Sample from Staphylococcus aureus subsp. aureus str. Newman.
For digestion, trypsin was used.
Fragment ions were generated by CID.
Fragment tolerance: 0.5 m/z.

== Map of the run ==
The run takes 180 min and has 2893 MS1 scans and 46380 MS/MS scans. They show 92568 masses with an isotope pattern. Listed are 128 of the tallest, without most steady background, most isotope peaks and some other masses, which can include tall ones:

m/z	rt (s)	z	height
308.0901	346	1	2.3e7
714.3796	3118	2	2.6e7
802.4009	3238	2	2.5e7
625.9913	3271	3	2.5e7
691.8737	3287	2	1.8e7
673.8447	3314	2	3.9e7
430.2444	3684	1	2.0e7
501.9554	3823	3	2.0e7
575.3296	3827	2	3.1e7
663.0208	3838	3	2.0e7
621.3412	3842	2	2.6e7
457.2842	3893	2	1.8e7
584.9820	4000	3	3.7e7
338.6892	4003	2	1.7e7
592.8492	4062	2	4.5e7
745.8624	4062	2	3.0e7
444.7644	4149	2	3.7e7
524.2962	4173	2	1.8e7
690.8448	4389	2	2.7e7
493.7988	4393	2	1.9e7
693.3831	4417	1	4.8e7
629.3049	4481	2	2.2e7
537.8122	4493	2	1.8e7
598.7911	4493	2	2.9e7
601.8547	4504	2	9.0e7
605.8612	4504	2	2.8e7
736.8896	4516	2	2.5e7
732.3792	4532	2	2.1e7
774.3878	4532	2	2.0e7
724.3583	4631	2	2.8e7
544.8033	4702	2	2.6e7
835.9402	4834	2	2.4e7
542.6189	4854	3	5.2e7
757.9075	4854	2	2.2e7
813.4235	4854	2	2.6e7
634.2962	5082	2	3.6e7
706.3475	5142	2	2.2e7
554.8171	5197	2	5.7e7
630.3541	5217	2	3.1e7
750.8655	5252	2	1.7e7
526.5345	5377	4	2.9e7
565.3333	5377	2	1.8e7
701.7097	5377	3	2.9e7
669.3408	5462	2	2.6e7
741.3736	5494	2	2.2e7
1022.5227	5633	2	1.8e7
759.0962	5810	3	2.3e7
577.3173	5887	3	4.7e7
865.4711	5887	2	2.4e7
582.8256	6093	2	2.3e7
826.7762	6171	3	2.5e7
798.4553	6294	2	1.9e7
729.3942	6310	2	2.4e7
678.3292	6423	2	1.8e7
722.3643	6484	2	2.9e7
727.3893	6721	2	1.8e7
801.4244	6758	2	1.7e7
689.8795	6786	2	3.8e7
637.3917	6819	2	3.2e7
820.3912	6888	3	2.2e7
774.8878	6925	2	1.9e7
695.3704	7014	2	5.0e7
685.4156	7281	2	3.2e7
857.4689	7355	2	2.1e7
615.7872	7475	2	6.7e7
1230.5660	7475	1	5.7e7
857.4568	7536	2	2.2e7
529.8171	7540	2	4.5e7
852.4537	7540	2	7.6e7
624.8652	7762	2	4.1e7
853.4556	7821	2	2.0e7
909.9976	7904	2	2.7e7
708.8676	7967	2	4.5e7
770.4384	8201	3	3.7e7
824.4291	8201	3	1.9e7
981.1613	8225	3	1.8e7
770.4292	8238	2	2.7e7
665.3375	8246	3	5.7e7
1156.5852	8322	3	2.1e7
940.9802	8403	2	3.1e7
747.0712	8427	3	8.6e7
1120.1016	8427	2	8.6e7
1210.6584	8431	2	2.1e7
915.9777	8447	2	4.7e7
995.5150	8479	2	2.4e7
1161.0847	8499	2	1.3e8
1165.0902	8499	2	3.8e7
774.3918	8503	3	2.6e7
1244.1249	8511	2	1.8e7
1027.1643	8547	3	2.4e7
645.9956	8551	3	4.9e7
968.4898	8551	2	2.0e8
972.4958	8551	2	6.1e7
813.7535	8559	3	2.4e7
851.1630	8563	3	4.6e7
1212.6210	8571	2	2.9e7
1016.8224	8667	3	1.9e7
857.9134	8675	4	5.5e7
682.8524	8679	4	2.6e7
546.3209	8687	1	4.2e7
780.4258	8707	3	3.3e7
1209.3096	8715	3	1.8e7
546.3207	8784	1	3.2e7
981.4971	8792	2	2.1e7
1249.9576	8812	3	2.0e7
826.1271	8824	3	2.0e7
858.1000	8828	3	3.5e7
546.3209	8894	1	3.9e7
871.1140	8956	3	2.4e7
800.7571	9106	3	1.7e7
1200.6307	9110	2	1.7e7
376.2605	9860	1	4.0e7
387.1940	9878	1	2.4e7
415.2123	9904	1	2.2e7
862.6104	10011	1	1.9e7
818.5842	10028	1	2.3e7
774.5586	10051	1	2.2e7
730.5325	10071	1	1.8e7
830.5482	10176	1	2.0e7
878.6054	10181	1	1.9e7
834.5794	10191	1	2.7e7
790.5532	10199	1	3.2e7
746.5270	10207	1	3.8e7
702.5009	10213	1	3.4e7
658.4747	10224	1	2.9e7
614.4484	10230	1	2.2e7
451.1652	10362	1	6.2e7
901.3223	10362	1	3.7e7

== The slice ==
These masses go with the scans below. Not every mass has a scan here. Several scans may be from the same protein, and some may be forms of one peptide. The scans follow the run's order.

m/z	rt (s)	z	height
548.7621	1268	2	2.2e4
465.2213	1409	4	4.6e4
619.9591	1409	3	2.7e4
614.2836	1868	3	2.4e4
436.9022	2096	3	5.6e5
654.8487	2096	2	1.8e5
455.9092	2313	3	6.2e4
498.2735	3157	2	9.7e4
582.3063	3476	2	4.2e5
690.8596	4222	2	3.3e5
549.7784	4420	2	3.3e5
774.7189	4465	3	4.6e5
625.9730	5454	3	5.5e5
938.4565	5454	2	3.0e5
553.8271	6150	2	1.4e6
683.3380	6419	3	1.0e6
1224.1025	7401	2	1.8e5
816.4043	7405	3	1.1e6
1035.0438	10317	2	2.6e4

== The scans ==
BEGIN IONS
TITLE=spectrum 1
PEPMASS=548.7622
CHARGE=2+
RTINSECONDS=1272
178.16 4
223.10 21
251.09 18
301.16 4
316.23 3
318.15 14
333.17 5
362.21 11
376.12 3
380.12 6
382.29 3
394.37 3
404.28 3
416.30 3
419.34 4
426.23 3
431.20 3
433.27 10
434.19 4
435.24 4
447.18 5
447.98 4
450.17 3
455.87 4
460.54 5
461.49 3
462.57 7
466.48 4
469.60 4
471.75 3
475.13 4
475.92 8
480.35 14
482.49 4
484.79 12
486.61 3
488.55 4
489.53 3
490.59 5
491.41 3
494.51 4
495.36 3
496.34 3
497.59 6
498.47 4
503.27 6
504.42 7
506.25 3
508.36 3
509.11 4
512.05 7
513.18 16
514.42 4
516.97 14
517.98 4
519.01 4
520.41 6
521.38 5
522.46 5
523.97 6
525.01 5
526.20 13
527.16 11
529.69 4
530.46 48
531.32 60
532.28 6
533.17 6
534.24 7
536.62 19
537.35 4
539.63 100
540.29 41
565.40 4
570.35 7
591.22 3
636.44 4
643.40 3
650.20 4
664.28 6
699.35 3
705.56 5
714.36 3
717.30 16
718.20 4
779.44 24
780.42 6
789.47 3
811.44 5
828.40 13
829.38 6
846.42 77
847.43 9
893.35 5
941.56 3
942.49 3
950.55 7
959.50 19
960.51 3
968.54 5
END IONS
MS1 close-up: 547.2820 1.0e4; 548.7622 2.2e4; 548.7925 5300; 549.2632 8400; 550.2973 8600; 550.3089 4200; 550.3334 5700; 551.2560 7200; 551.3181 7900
Putative peptide: HIEFHDNGK
Confidence in the match: very strong, 99%
From: Uncharacterized protein SAV1921 (SAV1921, Q99SW6)
Annotated peaks:
  318.15 y3
  433.27 y4
  570.35 y5
  717.30 y6
  846.42 y7
  959.50 y8
  480.35 y8 2+
  251.09 b2
  380.12 b3
  664.28 b5
  779.44 b6
  893.35 b7
  950.55 b8
  475.92 b8 2+
  699.35 y6-H2O
  828.40 y7-H2O
  362.21 b3-H2O
  223.10 a2
  539.63 prec-H2O 2+
  434.19 y4 isotope
  718.20 y6 isotope
  780.42 b6 isotope
  847.43 y7 isotope
  960.51 y8 isotope

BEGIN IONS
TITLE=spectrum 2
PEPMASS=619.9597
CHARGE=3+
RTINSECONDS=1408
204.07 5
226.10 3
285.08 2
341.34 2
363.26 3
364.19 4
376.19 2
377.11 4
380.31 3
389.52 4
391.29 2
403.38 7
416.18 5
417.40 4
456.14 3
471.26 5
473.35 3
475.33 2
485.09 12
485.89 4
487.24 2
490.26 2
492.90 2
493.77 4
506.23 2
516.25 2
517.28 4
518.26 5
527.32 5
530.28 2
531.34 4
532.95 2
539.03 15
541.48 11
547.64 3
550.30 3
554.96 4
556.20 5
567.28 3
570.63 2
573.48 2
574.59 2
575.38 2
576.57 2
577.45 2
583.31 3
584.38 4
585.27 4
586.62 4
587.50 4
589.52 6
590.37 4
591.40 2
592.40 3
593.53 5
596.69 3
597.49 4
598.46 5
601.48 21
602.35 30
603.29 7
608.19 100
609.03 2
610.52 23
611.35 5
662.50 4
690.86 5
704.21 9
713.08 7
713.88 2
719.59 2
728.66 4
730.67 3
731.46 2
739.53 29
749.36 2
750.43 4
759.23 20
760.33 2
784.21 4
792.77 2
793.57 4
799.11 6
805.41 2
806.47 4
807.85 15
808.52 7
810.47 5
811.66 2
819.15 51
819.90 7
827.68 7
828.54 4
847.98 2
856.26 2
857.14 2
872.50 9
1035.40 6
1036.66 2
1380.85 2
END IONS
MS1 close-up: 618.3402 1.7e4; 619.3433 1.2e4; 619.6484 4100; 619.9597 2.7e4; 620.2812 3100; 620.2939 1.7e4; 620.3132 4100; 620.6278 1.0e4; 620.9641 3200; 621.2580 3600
Putative peptide: QDHPHAHYINQTPDGK
Confidence in the match: very strong, 99%
From: Uncharacterized protein SAV1921 (SAV1921, Q99SW6)
Annotated peaks:
  204.07 y2
  416.18 y4
  517.28 y5
  759.23 y7
  872.50 y8
  1035.40 y9
  518.26 y9 2+
  690.86 y12 2+
  739.53 y13 2+
  807.85 y14 2+
  539.03 y14 3+
  550.30 b9 2+
  541.48 b9-H2O 2+
  819.15 b14-H2O 2+
  485.09 b8-H2O 2+ or b8-NH3 2+
  760.33 y7 isotope

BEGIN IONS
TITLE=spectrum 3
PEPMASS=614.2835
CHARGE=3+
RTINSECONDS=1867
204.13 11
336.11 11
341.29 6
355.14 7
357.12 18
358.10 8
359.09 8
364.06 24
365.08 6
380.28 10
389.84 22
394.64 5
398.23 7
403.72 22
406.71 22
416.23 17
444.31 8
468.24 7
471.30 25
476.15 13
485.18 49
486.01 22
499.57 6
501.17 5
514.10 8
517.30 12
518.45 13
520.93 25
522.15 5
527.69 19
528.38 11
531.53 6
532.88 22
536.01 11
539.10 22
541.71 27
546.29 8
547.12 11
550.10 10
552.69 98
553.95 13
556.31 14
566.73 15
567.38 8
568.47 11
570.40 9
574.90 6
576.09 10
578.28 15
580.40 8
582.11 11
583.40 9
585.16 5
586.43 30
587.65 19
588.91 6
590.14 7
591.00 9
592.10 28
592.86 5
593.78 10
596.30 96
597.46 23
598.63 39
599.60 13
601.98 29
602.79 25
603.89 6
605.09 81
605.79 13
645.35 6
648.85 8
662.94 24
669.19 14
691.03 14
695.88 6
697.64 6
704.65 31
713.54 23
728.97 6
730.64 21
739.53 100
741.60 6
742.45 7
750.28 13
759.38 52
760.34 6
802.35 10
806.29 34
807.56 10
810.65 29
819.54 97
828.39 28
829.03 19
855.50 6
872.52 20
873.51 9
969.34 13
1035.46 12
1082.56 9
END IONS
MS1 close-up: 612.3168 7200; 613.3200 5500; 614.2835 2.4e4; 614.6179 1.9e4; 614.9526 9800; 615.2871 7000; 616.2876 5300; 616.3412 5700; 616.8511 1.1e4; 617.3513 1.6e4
Compared with scan 2, the neutral mass is about 17.03 Da lighter. The peaks in common include that scan's y4, y5, y7, y8, y9, y9 2+, y12 2+ and y13 2+. Shifted by that mass, divided by the ion's charge: scan 2's b9 2+ to 541.71.
Putative peptide: (-17.03)-QDHPHAHYINQTPDGK
Confidence in the match: very strong, 99%
From: Uncharacterized protein SAV1921 (SAV1921, Q99SW6)
Annotated peaks:
  204.13 y2
  416.23 y4
  517.30 y5
  645.35 y6
  759.38 y7
  872.52 y8
  1035.46 y9
  518.45 y9 2+
  691.03 y12 2+
  739.53 y13 2+
  364.06 b3
  669.19 b6
  806.29 b7
  403.72 b7 2+
  969.34 b8
  485.18 b8 2+
  1082.56 b9
  541.71 b9 2+
  598.63 b10 2+
  662.94 b11 2+
  713.54 b12 2+
  819.54 b14 2+
  398.23 y4-H2O
  336.11 a3
  476.15 b12 3+ or b8-H2O 2+
  365.08 b3 isotope
  760.34 y7 isotope
  873.51 y8 isotope

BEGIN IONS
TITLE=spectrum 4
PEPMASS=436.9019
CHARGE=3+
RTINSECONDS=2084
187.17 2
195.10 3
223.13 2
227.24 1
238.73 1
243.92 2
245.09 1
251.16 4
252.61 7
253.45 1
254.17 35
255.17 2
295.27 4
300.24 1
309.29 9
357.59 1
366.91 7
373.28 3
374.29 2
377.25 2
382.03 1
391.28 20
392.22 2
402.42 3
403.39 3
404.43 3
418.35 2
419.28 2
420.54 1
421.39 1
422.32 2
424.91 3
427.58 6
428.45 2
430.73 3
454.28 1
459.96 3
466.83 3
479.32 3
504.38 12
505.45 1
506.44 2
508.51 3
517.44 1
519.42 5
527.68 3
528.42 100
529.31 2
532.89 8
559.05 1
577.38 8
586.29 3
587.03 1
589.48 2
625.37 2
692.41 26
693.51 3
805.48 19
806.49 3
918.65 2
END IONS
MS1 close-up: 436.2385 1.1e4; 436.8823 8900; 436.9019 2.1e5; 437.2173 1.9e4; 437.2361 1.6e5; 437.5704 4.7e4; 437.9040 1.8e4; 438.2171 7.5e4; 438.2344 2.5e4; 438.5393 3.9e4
Putative peptide: RPHILDAETEK
Confidence in the match: very strong, 99%
From: Oligopeptidase F (NWMN_0870, A0A0H3KBV6)
Annotated peaks:
  377.25 y3
  577.38 y5
  692.41 y6
  805.48 y7
  403.39 y7 2+
  918.65 y8
  459.96 y8 2+
  528.42 y9 2+
  254.17 b2
  391.28 b3
  504.38 b4
  309.29 b5 2+
  366.91 b6 2+
  402.42 b7 2+
  466.83 b8 2+
  373.28 b3-H2O
  392.22 b3 isotope
  505.45 b4 isotope
  693.51 y6 isotope
  806.49 y7 isotope

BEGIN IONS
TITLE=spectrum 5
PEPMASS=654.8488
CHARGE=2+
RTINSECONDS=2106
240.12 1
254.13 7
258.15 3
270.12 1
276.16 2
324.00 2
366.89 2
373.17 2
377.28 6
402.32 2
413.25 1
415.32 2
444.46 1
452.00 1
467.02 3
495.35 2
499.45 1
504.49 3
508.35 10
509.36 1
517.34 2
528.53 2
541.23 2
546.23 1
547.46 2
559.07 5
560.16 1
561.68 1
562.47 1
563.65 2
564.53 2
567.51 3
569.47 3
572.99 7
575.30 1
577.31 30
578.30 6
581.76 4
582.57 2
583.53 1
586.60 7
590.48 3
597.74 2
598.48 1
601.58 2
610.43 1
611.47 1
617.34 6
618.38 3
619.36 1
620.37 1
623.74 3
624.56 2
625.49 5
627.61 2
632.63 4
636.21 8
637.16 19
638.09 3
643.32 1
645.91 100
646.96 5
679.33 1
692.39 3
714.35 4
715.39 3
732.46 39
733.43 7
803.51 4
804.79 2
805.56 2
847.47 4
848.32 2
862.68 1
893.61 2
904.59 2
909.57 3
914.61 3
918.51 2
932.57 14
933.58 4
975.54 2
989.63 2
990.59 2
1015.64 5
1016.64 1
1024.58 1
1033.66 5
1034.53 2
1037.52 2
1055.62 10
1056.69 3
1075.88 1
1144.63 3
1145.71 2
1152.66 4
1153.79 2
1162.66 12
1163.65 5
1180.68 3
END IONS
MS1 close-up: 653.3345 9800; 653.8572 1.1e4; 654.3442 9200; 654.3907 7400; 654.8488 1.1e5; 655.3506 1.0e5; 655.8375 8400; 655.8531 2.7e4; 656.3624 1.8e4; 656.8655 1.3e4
Same neutral mass as scan 4, at another charge and at about the same time. Recurring here: that scan's b2, b4, y3, y5, y6 and y8.
Putative peptide: RPHILDAETEK
Confidence in the match: very strong, 99%
From: Oligopeptidase F (NWMN_0870, A0A0H3KBV6)
Annotated peaks:
  377.28 y3
  577.31 y5
  692.39 y6
  918.51 y8
  1055.62 y9
  1152.66 y10
  254.13 b2
  504.49 b4
  732.46 b6
  803.51 b7
  932.57 b8
  1033.66 b9
  1162.66 b10
  258.15 y2-H2O
  914.61 b8-H2O
  1015.64 b9-H2O
  508.35 b9-H2O 2+
  1144.63 b10-H2O
  904.59 a8
  645.91 prec-H2O 2+
  578.30 y5 isotope
  733.43 b6 isotope
  933.58 b8 isotope
  1034.53 b9 isotope
  1056.69 y9 isotope
  1153.79 y10 isotope
  1163.65 b10 isotope

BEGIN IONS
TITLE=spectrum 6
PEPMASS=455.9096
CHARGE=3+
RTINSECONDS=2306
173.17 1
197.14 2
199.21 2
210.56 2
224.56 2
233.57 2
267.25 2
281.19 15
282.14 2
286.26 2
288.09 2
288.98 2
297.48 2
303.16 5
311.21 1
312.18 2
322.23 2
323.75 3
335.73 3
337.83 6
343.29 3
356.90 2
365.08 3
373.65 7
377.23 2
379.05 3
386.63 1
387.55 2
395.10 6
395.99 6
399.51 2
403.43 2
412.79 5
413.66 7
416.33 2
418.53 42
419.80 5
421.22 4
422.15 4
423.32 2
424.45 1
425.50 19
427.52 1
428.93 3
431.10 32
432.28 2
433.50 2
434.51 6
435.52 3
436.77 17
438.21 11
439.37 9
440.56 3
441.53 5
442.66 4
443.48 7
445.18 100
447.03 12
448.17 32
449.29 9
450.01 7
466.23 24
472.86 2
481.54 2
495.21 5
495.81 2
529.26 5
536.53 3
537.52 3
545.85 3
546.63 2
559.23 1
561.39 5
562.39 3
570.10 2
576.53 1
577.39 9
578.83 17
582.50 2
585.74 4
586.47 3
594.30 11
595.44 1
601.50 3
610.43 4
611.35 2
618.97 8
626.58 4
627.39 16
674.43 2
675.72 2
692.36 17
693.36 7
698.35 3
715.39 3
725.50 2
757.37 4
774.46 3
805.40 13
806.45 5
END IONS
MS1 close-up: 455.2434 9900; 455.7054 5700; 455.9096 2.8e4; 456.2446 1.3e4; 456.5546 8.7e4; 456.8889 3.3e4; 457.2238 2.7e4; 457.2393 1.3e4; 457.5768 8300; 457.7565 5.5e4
Relative to scan 4, this peptide measures about 57.02 Da heavier. The peaks in common include scan 4's y3, y5, y6 and y7. Moved by the same mass, divided by the ion's charge: scan 4's b3 to 448.17, b4 to 561.39, b7 2+ to 431.10.
Putative peptide: (+57.02)-RPHILDAETEK
Confidence in the match: moderate, 75%
Competing matches: RPH(+57.02)ILDAETEK (very weak, 5%)
The doubt is over which residue is modified.
From: Oligopeptidase F (NWMN_0870, A0A0H3KBV6)
Annotated peaks (first sequence):
  377.23 y3
  577.39 y5
  692.36 y6
  805.40 y7
  448.17 b3
  561.39 b4
  281.19 b4 2+
  431.10 b7 2+
  449.29 b3 isotope
  693.36 y6 isotope
  806.45 y7 isotope

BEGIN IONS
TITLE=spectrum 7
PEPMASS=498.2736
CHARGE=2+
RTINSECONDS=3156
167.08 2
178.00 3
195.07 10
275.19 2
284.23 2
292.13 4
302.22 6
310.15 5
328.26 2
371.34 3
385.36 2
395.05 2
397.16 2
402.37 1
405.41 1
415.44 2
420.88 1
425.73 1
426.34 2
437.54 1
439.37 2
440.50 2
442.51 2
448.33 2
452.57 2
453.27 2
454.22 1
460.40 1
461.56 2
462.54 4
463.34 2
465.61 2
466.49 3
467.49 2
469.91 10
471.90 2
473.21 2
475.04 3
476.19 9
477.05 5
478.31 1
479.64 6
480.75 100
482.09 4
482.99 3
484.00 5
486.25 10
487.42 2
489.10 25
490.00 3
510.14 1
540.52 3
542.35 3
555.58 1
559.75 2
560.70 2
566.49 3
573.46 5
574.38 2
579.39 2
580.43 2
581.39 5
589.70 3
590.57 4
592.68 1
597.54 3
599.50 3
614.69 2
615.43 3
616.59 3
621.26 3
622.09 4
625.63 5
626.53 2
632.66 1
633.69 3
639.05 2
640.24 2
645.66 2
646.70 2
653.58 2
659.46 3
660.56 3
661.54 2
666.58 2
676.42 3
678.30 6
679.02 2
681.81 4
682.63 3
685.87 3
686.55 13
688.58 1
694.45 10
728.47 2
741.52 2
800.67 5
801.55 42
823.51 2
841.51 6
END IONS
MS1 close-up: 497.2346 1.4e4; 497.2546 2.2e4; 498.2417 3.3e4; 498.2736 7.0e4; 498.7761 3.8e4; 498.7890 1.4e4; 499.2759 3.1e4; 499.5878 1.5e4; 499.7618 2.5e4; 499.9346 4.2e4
Putative peptide: GHDSIAIFK(+8.01)
Confidence in the match: very strong, 99%
From: Uncharacterized protein SAV1921 (SAV1921, Q99SW6)
Annotated peaks:
  302.22 y2
  415.44 y3
  486.25 y4
  599.50 y5
  686.55 y6
  801.55 y7
  469.91 y8 2+
  195.07 b2
  310.15 b3
  581.39 b6
  694.45 b7
  841.51 b8
  284.23 y2-H2O
  292.13 b3-H2O
  676.42 b7-H2O
  823.51 b8-H2O
  489.10 prec-H2O 2+
  487.42 y4 isotope

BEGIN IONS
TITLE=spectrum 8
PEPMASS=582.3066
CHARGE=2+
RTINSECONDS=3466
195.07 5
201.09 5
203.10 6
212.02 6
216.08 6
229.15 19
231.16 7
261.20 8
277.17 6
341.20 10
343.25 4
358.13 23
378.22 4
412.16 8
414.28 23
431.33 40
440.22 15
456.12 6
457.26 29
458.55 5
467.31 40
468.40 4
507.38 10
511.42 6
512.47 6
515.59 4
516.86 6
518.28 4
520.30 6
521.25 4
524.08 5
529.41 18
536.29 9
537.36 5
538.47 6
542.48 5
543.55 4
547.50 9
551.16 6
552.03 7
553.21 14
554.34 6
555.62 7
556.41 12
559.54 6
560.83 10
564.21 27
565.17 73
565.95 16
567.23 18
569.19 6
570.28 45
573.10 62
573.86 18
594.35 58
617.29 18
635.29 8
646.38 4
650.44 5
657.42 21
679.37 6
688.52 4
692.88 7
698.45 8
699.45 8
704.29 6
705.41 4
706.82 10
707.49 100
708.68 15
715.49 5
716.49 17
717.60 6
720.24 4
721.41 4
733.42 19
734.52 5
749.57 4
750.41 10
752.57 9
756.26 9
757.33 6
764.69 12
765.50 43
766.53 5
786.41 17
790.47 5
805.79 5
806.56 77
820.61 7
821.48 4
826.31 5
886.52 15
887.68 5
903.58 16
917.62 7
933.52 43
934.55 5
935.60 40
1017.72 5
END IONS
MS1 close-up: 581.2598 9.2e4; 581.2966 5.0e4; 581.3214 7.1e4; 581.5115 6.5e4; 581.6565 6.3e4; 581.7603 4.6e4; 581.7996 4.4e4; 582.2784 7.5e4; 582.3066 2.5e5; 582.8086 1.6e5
Putative peptide: NNEVLYGINK
Confidence in the match: very strong, 99%
From: Uncharacterized protein SAV1921 (SAV1921, Q99SW6)
Annotated peaks:
  261.20 y2
  431.33 y4
  594.35 y5
  707.49 y6
  806.56 y7
  935.60 y8
  229.15 b2
  358.13 b3
  457.26 b4
  570.28 b5
  733.42 b6
  790.47 b7
  903.58 b8
  414.28 y4-NH3
  917.62 y8-H2O
  341.20 b3-NH3
  440.22 b4-NH3
  715.49 b6-H2O
  886.52 b8-NH3
  201.09 a2
  573.10 prec-H2O 2+
  708.68 y6 isotope
  734.52 b6 isotope
  887.68 b8-NH3 isotope

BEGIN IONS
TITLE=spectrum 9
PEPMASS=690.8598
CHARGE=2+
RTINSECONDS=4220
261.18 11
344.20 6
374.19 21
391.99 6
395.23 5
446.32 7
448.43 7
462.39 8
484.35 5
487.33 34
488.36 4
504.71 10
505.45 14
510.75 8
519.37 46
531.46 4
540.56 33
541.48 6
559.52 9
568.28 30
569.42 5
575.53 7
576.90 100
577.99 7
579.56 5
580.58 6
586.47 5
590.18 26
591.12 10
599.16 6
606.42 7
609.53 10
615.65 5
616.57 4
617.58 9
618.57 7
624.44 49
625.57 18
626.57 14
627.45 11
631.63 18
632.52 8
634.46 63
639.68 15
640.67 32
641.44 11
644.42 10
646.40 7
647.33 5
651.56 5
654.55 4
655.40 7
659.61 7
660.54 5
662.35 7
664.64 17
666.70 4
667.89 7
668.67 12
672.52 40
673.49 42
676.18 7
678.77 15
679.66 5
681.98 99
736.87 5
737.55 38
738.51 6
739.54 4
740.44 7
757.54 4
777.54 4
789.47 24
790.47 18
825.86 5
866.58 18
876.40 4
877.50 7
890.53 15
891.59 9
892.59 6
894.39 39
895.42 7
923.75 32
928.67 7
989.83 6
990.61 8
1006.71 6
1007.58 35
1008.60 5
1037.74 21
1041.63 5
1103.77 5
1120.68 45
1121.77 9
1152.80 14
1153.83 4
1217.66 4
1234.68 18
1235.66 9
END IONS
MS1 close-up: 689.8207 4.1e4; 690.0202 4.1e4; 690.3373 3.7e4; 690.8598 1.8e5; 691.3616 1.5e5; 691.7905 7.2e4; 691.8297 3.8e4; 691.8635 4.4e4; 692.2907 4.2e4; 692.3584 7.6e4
Putative peptide: IDDNGELHLLNK
Confidence in the match: very strong, 99%
From: Uncharacterized protein SAV1921 (SAV1921, Q99SW6)
Annotated peaks:
  261.18 y2
  374.19 y3
  487.33 y4
  624.44 y5
  737.55 y6
  866.58 y7
  923.75 y8
  1037.74 y9
  519.37 y9 2+
  1152.80 y10
  576.90 y10 2+
  634.46 y11 2+
  344.20 b3
  644.42 b6
  757.54 b7
  894.39 b8
  1007.58 b9
  1120.68 b10
  1234.68 b11
  606.42 y5-H2O
  740.44 b7-NH3
  876.40 b8-H2O
  877.50 b8-NH3
  990.61 b9-NH3
  1217.66 b11-NH3
  681.98 prec-H2O 2+
  488.36 y4 isotope
  625.57 y5 isotope
  738.51 y6 isotope
  895.42 b8 isotope
  1008.60 b9 isotope
  1121.77 b10 isotope
  1153.83 y10 isotope
  1235.66 b11 isotope

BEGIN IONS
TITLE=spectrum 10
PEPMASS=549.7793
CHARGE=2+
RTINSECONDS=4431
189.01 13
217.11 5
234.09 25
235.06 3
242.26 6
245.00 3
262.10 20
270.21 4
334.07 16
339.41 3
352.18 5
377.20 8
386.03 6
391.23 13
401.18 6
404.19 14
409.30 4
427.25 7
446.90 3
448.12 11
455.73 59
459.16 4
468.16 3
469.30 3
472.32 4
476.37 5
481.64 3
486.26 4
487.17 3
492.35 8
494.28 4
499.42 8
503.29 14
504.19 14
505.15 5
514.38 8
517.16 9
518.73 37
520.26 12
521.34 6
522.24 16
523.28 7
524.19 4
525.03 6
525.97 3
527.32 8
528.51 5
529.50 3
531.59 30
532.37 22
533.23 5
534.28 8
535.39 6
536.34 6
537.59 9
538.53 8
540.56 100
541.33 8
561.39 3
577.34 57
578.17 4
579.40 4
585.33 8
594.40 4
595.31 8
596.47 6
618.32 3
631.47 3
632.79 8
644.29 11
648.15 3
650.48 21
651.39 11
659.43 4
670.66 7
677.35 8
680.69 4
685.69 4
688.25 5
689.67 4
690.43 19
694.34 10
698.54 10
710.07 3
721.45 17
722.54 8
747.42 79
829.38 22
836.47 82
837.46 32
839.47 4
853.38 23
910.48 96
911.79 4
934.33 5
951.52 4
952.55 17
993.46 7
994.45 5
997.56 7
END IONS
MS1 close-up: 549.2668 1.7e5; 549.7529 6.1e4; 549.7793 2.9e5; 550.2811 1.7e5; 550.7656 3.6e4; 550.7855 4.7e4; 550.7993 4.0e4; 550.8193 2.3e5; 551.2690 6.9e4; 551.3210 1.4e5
Putative peptide: TSYGLGEMIK
Confidence in the match: very strong, 99%
From: Uncharacterized protein (NWMN_0711, A0A0H3KF44)
Annotated peaks:
  391.23 y3
  520.26 y4
  577.34 y5
  690.43 y6
  747.42 y7
  910.48 y8
  455.73 y8 2+
  997.56 y9
  189.01 b2
  352.18 b3
  409.30 b4
  522.24 b5
  579.40 b6
  839.47 b8
  952.55 b9
  503.29 y4-NH3
  334.07 b3-H2O
  494.28 a5
  540.56 prec-H2O 2+
  523.28 b5 isotope
  578.17 y5 isotope

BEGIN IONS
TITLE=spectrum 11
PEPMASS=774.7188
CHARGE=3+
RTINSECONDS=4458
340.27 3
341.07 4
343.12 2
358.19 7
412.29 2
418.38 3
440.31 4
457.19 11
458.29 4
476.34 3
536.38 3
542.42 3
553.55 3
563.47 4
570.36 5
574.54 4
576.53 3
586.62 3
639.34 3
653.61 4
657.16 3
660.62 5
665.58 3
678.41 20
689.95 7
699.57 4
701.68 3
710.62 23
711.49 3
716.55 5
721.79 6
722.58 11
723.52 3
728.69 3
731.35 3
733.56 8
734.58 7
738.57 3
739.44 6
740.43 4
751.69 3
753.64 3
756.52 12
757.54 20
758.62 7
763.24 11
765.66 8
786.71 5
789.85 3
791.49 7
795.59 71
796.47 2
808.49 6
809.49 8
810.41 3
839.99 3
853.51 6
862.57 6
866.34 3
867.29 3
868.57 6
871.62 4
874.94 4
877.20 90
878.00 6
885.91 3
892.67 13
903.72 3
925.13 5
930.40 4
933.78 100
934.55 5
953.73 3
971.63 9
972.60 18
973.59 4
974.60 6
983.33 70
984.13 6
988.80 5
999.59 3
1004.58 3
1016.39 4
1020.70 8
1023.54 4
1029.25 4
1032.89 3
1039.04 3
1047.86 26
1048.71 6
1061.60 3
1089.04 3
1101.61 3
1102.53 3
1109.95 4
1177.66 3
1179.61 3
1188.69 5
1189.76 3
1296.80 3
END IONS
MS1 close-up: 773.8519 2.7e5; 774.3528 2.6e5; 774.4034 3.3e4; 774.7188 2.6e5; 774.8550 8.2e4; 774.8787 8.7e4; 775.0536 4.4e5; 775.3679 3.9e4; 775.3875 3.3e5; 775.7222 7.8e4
Relative to scan 8, this peptide measures about 1158.54 Da heavier. Shared peaks include scan 8's b3, b4, b5 and b6.
Putative peptide: NNEVLYGINKEGEQC(+57.02)GVASLK
Confidence in the match: very strong, 99%
From: Uncharacterized protein SAV1921 (SAV1921, Q99SW6)
Annotated peaks:
  418.38 y4
  574.54 y6
  862.57 y8
  1177.66 y11
  710.62 y13 2+
  795.59 y15 2+
  877.20 y16 2+
  933.78 y17 2+
  983.33 y18 2+
  1047.86 y19 2+
  358.19 b3
  457.19 b4
  570.36 b5
  733.56 b6
  458.29 b4 isotope

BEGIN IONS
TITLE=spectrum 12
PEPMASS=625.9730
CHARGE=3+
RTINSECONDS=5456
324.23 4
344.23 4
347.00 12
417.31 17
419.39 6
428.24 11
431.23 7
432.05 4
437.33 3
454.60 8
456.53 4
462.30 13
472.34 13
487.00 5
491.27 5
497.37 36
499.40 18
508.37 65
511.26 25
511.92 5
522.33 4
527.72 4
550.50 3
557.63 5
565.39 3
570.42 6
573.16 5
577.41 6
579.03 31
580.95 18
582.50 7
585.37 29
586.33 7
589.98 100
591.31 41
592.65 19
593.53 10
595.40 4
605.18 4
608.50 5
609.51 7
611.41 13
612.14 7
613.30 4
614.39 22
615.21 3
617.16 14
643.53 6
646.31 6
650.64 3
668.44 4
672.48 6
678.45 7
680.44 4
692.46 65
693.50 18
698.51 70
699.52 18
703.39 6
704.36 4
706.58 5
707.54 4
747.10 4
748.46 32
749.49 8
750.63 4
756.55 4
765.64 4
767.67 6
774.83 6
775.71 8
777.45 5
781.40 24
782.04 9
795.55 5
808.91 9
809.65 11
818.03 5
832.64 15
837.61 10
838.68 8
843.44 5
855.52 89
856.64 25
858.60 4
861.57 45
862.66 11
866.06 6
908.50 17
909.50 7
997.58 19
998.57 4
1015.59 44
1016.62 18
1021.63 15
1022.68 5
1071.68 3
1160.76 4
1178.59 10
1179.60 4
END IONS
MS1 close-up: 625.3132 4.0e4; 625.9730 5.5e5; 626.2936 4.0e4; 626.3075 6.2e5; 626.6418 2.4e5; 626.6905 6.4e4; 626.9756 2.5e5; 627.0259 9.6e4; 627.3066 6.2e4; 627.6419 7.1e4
Putative peptide: IKDDILYC(+57.02)YTEDSIK
Confidence in the match: very strong, 99%
From: UPF0738 protein NWMN_0875 (NWMN_0875, A6QFL5) (or a close relative)
Annotated peaks:
  462.30 y4
  591.31 y5
  692.46 y6
  347.00 y6 2+
  855.52 y7
  428.24 y7 2+
  1015.59 y8
  508.37 y8 2+
  1178.59 y9
  589.98 y9 2+
  818.03 y13 2+
  472.34 b4
  585.37 b5
  698.51 b6
  861.57 b7
  1021.63 b8
  511.26 b8 2+
  643.53 b10 2+
  499.40 y8-H2O 2+
  580.95 y9-H2O 2+
  680.44 b6-H2O
  808.91 b13 2+ or y13-H2O 2+
  586.33 b5 isotope
  693.50 y6 isotope
  699.52 b6 isotope
  856.64 y7 isotope
  862.66 b7 isotope
  1016.62 y8 isotope
  1022.68 b8 isotope
  1179.60 y9 isotope

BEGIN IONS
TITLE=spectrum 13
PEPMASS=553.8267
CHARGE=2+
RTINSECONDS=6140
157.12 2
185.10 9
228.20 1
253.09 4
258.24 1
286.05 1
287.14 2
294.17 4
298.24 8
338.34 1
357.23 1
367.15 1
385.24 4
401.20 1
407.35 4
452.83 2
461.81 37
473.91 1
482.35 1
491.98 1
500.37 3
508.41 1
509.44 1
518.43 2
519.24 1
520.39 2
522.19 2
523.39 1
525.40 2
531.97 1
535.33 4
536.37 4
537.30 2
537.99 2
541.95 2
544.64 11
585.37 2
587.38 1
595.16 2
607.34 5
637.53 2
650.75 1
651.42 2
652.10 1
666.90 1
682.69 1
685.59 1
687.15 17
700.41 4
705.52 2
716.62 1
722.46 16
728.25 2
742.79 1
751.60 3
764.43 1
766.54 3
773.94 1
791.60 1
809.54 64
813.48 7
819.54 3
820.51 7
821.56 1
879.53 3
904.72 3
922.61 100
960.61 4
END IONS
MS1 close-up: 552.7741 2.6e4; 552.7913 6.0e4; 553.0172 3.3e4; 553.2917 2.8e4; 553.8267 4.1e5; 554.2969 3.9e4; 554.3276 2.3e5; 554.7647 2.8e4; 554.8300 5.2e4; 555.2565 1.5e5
Putative peptide: not identified

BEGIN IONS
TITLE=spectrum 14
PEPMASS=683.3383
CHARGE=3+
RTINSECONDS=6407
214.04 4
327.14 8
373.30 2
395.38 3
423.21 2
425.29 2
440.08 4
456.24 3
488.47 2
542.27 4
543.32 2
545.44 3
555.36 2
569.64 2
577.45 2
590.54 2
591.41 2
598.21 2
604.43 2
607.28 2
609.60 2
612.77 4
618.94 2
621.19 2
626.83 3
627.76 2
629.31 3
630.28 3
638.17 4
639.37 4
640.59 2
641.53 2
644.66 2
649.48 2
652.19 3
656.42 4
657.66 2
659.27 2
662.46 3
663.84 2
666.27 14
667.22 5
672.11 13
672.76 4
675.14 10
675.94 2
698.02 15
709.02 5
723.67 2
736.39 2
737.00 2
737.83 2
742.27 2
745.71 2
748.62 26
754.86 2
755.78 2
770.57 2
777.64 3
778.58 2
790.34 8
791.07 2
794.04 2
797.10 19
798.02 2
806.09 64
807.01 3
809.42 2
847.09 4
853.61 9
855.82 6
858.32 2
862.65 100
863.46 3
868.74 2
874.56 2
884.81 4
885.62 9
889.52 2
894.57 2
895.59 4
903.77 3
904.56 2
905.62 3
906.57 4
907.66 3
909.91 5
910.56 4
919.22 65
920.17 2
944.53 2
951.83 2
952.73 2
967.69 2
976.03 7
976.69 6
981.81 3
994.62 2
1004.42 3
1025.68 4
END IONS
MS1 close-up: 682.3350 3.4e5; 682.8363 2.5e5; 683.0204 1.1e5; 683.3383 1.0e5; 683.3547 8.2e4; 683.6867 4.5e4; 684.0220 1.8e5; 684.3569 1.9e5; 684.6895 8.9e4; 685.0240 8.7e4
Putative peptide: unassigned

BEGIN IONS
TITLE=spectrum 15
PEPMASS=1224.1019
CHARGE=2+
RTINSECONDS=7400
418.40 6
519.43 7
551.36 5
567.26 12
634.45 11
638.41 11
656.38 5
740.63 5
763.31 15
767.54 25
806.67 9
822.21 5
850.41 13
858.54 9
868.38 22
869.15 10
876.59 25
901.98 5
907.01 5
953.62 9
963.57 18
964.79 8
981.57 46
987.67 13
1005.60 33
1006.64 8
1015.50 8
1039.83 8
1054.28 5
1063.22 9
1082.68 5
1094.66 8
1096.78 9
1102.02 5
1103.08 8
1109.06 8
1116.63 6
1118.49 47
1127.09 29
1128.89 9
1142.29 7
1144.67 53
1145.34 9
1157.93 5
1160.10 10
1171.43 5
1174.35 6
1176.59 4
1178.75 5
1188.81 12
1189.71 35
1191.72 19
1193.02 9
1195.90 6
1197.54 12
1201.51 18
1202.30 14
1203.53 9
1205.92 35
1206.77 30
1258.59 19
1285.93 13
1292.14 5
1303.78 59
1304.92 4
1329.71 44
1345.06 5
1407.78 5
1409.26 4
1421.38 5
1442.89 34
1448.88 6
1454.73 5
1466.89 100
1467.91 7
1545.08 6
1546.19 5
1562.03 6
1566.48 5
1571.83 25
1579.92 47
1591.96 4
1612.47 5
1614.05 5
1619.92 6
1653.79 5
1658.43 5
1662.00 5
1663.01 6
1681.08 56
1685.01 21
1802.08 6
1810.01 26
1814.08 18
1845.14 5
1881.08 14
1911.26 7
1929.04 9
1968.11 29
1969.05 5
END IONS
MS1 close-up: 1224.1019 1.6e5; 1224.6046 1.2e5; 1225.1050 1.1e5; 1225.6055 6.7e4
Putative peptide: GHIGDSAETLYNALELEDTLGTK
Confidence in the match: very strong, 99%
From: Oligopeptidase F (NWMN_0870, A0A0H3KBV6)
Annotated peaks:
  418.40 y4
  519.43 y5
  634.45 y6
  876.59 y8
  1005.60 y9
  1189.71 y11
  1303.78 y12
  1466.89 y13
  1579.92 y14
  1681.08 y15
  1810.01 y16
  1881.08 y17
  1968.11 y18
  1127.09 y21 2+
  1195.90 y22 2+
  567.26 b6
  638.41 b7
  767.54 b8
  868.38 b9
  981.57 b10
  1144.67 b11
  1258.59 b12
  1329.71 b13
  1442.89 b14
  1571.83 b15
  1685.01 b16
  1814.08 b17
  1929.04 b18
  858.54 y8-H2O
  987.67 y9-H2O
  1448.88 y13-H2O
  1562.03 y14-H2O
  850.41 b9-H2O
  963.57 b10-H2O
  953.62 a10
  1116.63 a11
  1006.64 y9 isotope
  1304.92 y12 isotope
  1467.91 y13 isotope
  1969.05 y18 isotope

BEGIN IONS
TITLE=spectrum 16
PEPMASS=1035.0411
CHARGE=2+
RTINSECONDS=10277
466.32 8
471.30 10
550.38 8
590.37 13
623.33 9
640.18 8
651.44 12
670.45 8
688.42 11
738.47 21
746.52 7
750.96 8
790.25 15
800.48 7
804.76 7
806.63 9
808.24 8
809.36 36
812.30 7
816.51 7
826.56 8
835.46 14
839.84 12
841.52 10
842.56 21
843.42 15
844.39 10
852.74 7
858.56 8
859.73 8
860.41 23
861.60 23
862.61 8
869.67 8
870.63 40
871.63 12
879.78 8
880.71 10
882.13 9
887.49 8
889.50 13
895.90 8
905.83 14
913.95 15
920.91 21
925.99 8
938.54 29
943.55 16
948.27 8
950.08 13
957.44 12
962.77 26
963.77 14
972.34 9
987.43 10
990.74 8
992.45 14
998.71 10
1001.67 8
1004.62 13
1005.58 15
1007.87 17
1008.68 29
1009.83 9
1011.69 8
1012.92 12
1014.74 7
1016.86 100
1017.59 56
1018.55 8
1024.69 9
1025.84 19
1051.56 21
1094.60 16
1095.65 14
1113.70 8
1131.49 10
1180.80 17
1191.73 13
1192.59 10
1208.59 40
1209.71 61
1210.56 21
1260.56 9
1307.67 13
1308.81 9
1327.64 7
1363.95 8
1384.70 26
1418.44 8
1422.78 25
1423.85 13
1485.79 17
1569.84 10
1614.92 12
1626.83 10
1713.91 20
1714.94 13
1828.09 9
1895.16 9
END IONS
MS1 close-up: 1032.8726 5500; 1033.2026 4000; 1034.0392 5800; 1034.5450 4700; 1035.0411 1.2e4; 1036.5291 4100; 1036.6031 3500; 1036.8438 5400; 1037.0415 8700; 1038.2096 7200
Putative peptide: IDLLETGFELEASTYLVR
Confidence in the match: very strong, 99%
From: a variant or close relative of Uncharacterized protein SAV1921 (SAV1921, Q99SW6)
Annotated peaks:
  550.38 y4
  651.44 y5
  738.47 y6
  809.36 y7
  938.54 y8
  1051.56 y9
  1327.64 y11
  1384.70 y12
  1485.79 y13
  1614.92 y14
  808.24 y14 2+
  889.50 b8
  1018.55 b9
  1131.49 b10
  1260.56 b11
  1113.70 b10-H2O

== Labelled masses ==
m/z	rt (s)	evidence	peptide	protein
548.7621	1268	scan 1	HIEFHDNGK	SAV1921
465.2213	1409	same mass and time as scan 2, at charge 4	QDHPHAHYINQTPDGK	SAV1921
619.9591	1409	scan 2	QDHPHAHYINQTPDGK	SAV1921
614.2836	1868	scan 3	(-17.03)-QDHPHAHYINQTPDGK	SAV1921
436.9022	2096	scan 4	RPHILDAETEK	Oligopeptidase F (A0A0H3KBV6)
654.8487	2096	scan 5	RPHILDAETEK	Oligopeptidase F (A0A0H3KBV6)
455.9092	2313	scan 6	(+57.02)-RPHILDAETEK (site uncertain)	Oligopeptidase F (A0A0H3KBV6)
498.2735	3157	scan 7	GHDSIAIFK(+8.01)	SAV1921
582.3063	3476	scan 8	NNEVLYGINK	SAV1921
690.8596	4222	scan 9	IDDNGELHLLNK	SAV1921
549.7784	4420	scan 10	TSYGLGEMIK	Uncharacterized protein (A0A0H3KF44)
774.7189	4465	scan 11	NNEVLYGINKEGEQC(+57.02)GVASLK	SAV1921
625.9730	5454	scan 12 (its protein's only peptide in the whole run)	IKDDILYC(+57.02)YTEDSIK	NWMN_0875 (or a close relative) (rests on one peptide)
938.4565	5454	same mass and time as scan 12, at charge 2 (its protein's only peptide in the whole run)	IKDDILYC(+57.02)YTEDSIK	NWMN_0875 (or a close relative) (rests on one peptide)
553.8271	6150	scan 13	no label	-
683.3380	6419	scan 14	no label	-
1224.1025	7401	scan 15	GHIGDSAETLYNALELEDTLGTK	Oligopeptidase F (A0A0H3KBV6)
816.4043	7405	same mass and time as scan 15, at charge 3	GHIGDSAETLYNALELEDTLGTK	Oligopeptidase F (A0A0H3KBV6)
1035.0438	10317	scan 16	IDLLETGFELEASTYLVR	a variant or close relative of SAV1921

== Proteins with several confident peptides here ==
- Scans 1, 2, 3, 7, 8, 9, 11 and 16: 7 peptides of Uncharacterized protein SAV1921 (SAV1921, Q99SW6) or of its close relatives.
- Scans 4, 5, 6 and 15: 2 peptides of Oligopeptidase F (NWMN_0870, A0A0H3KBV6). These scans cover residues 50-72 and 150-160 of its 602 residues.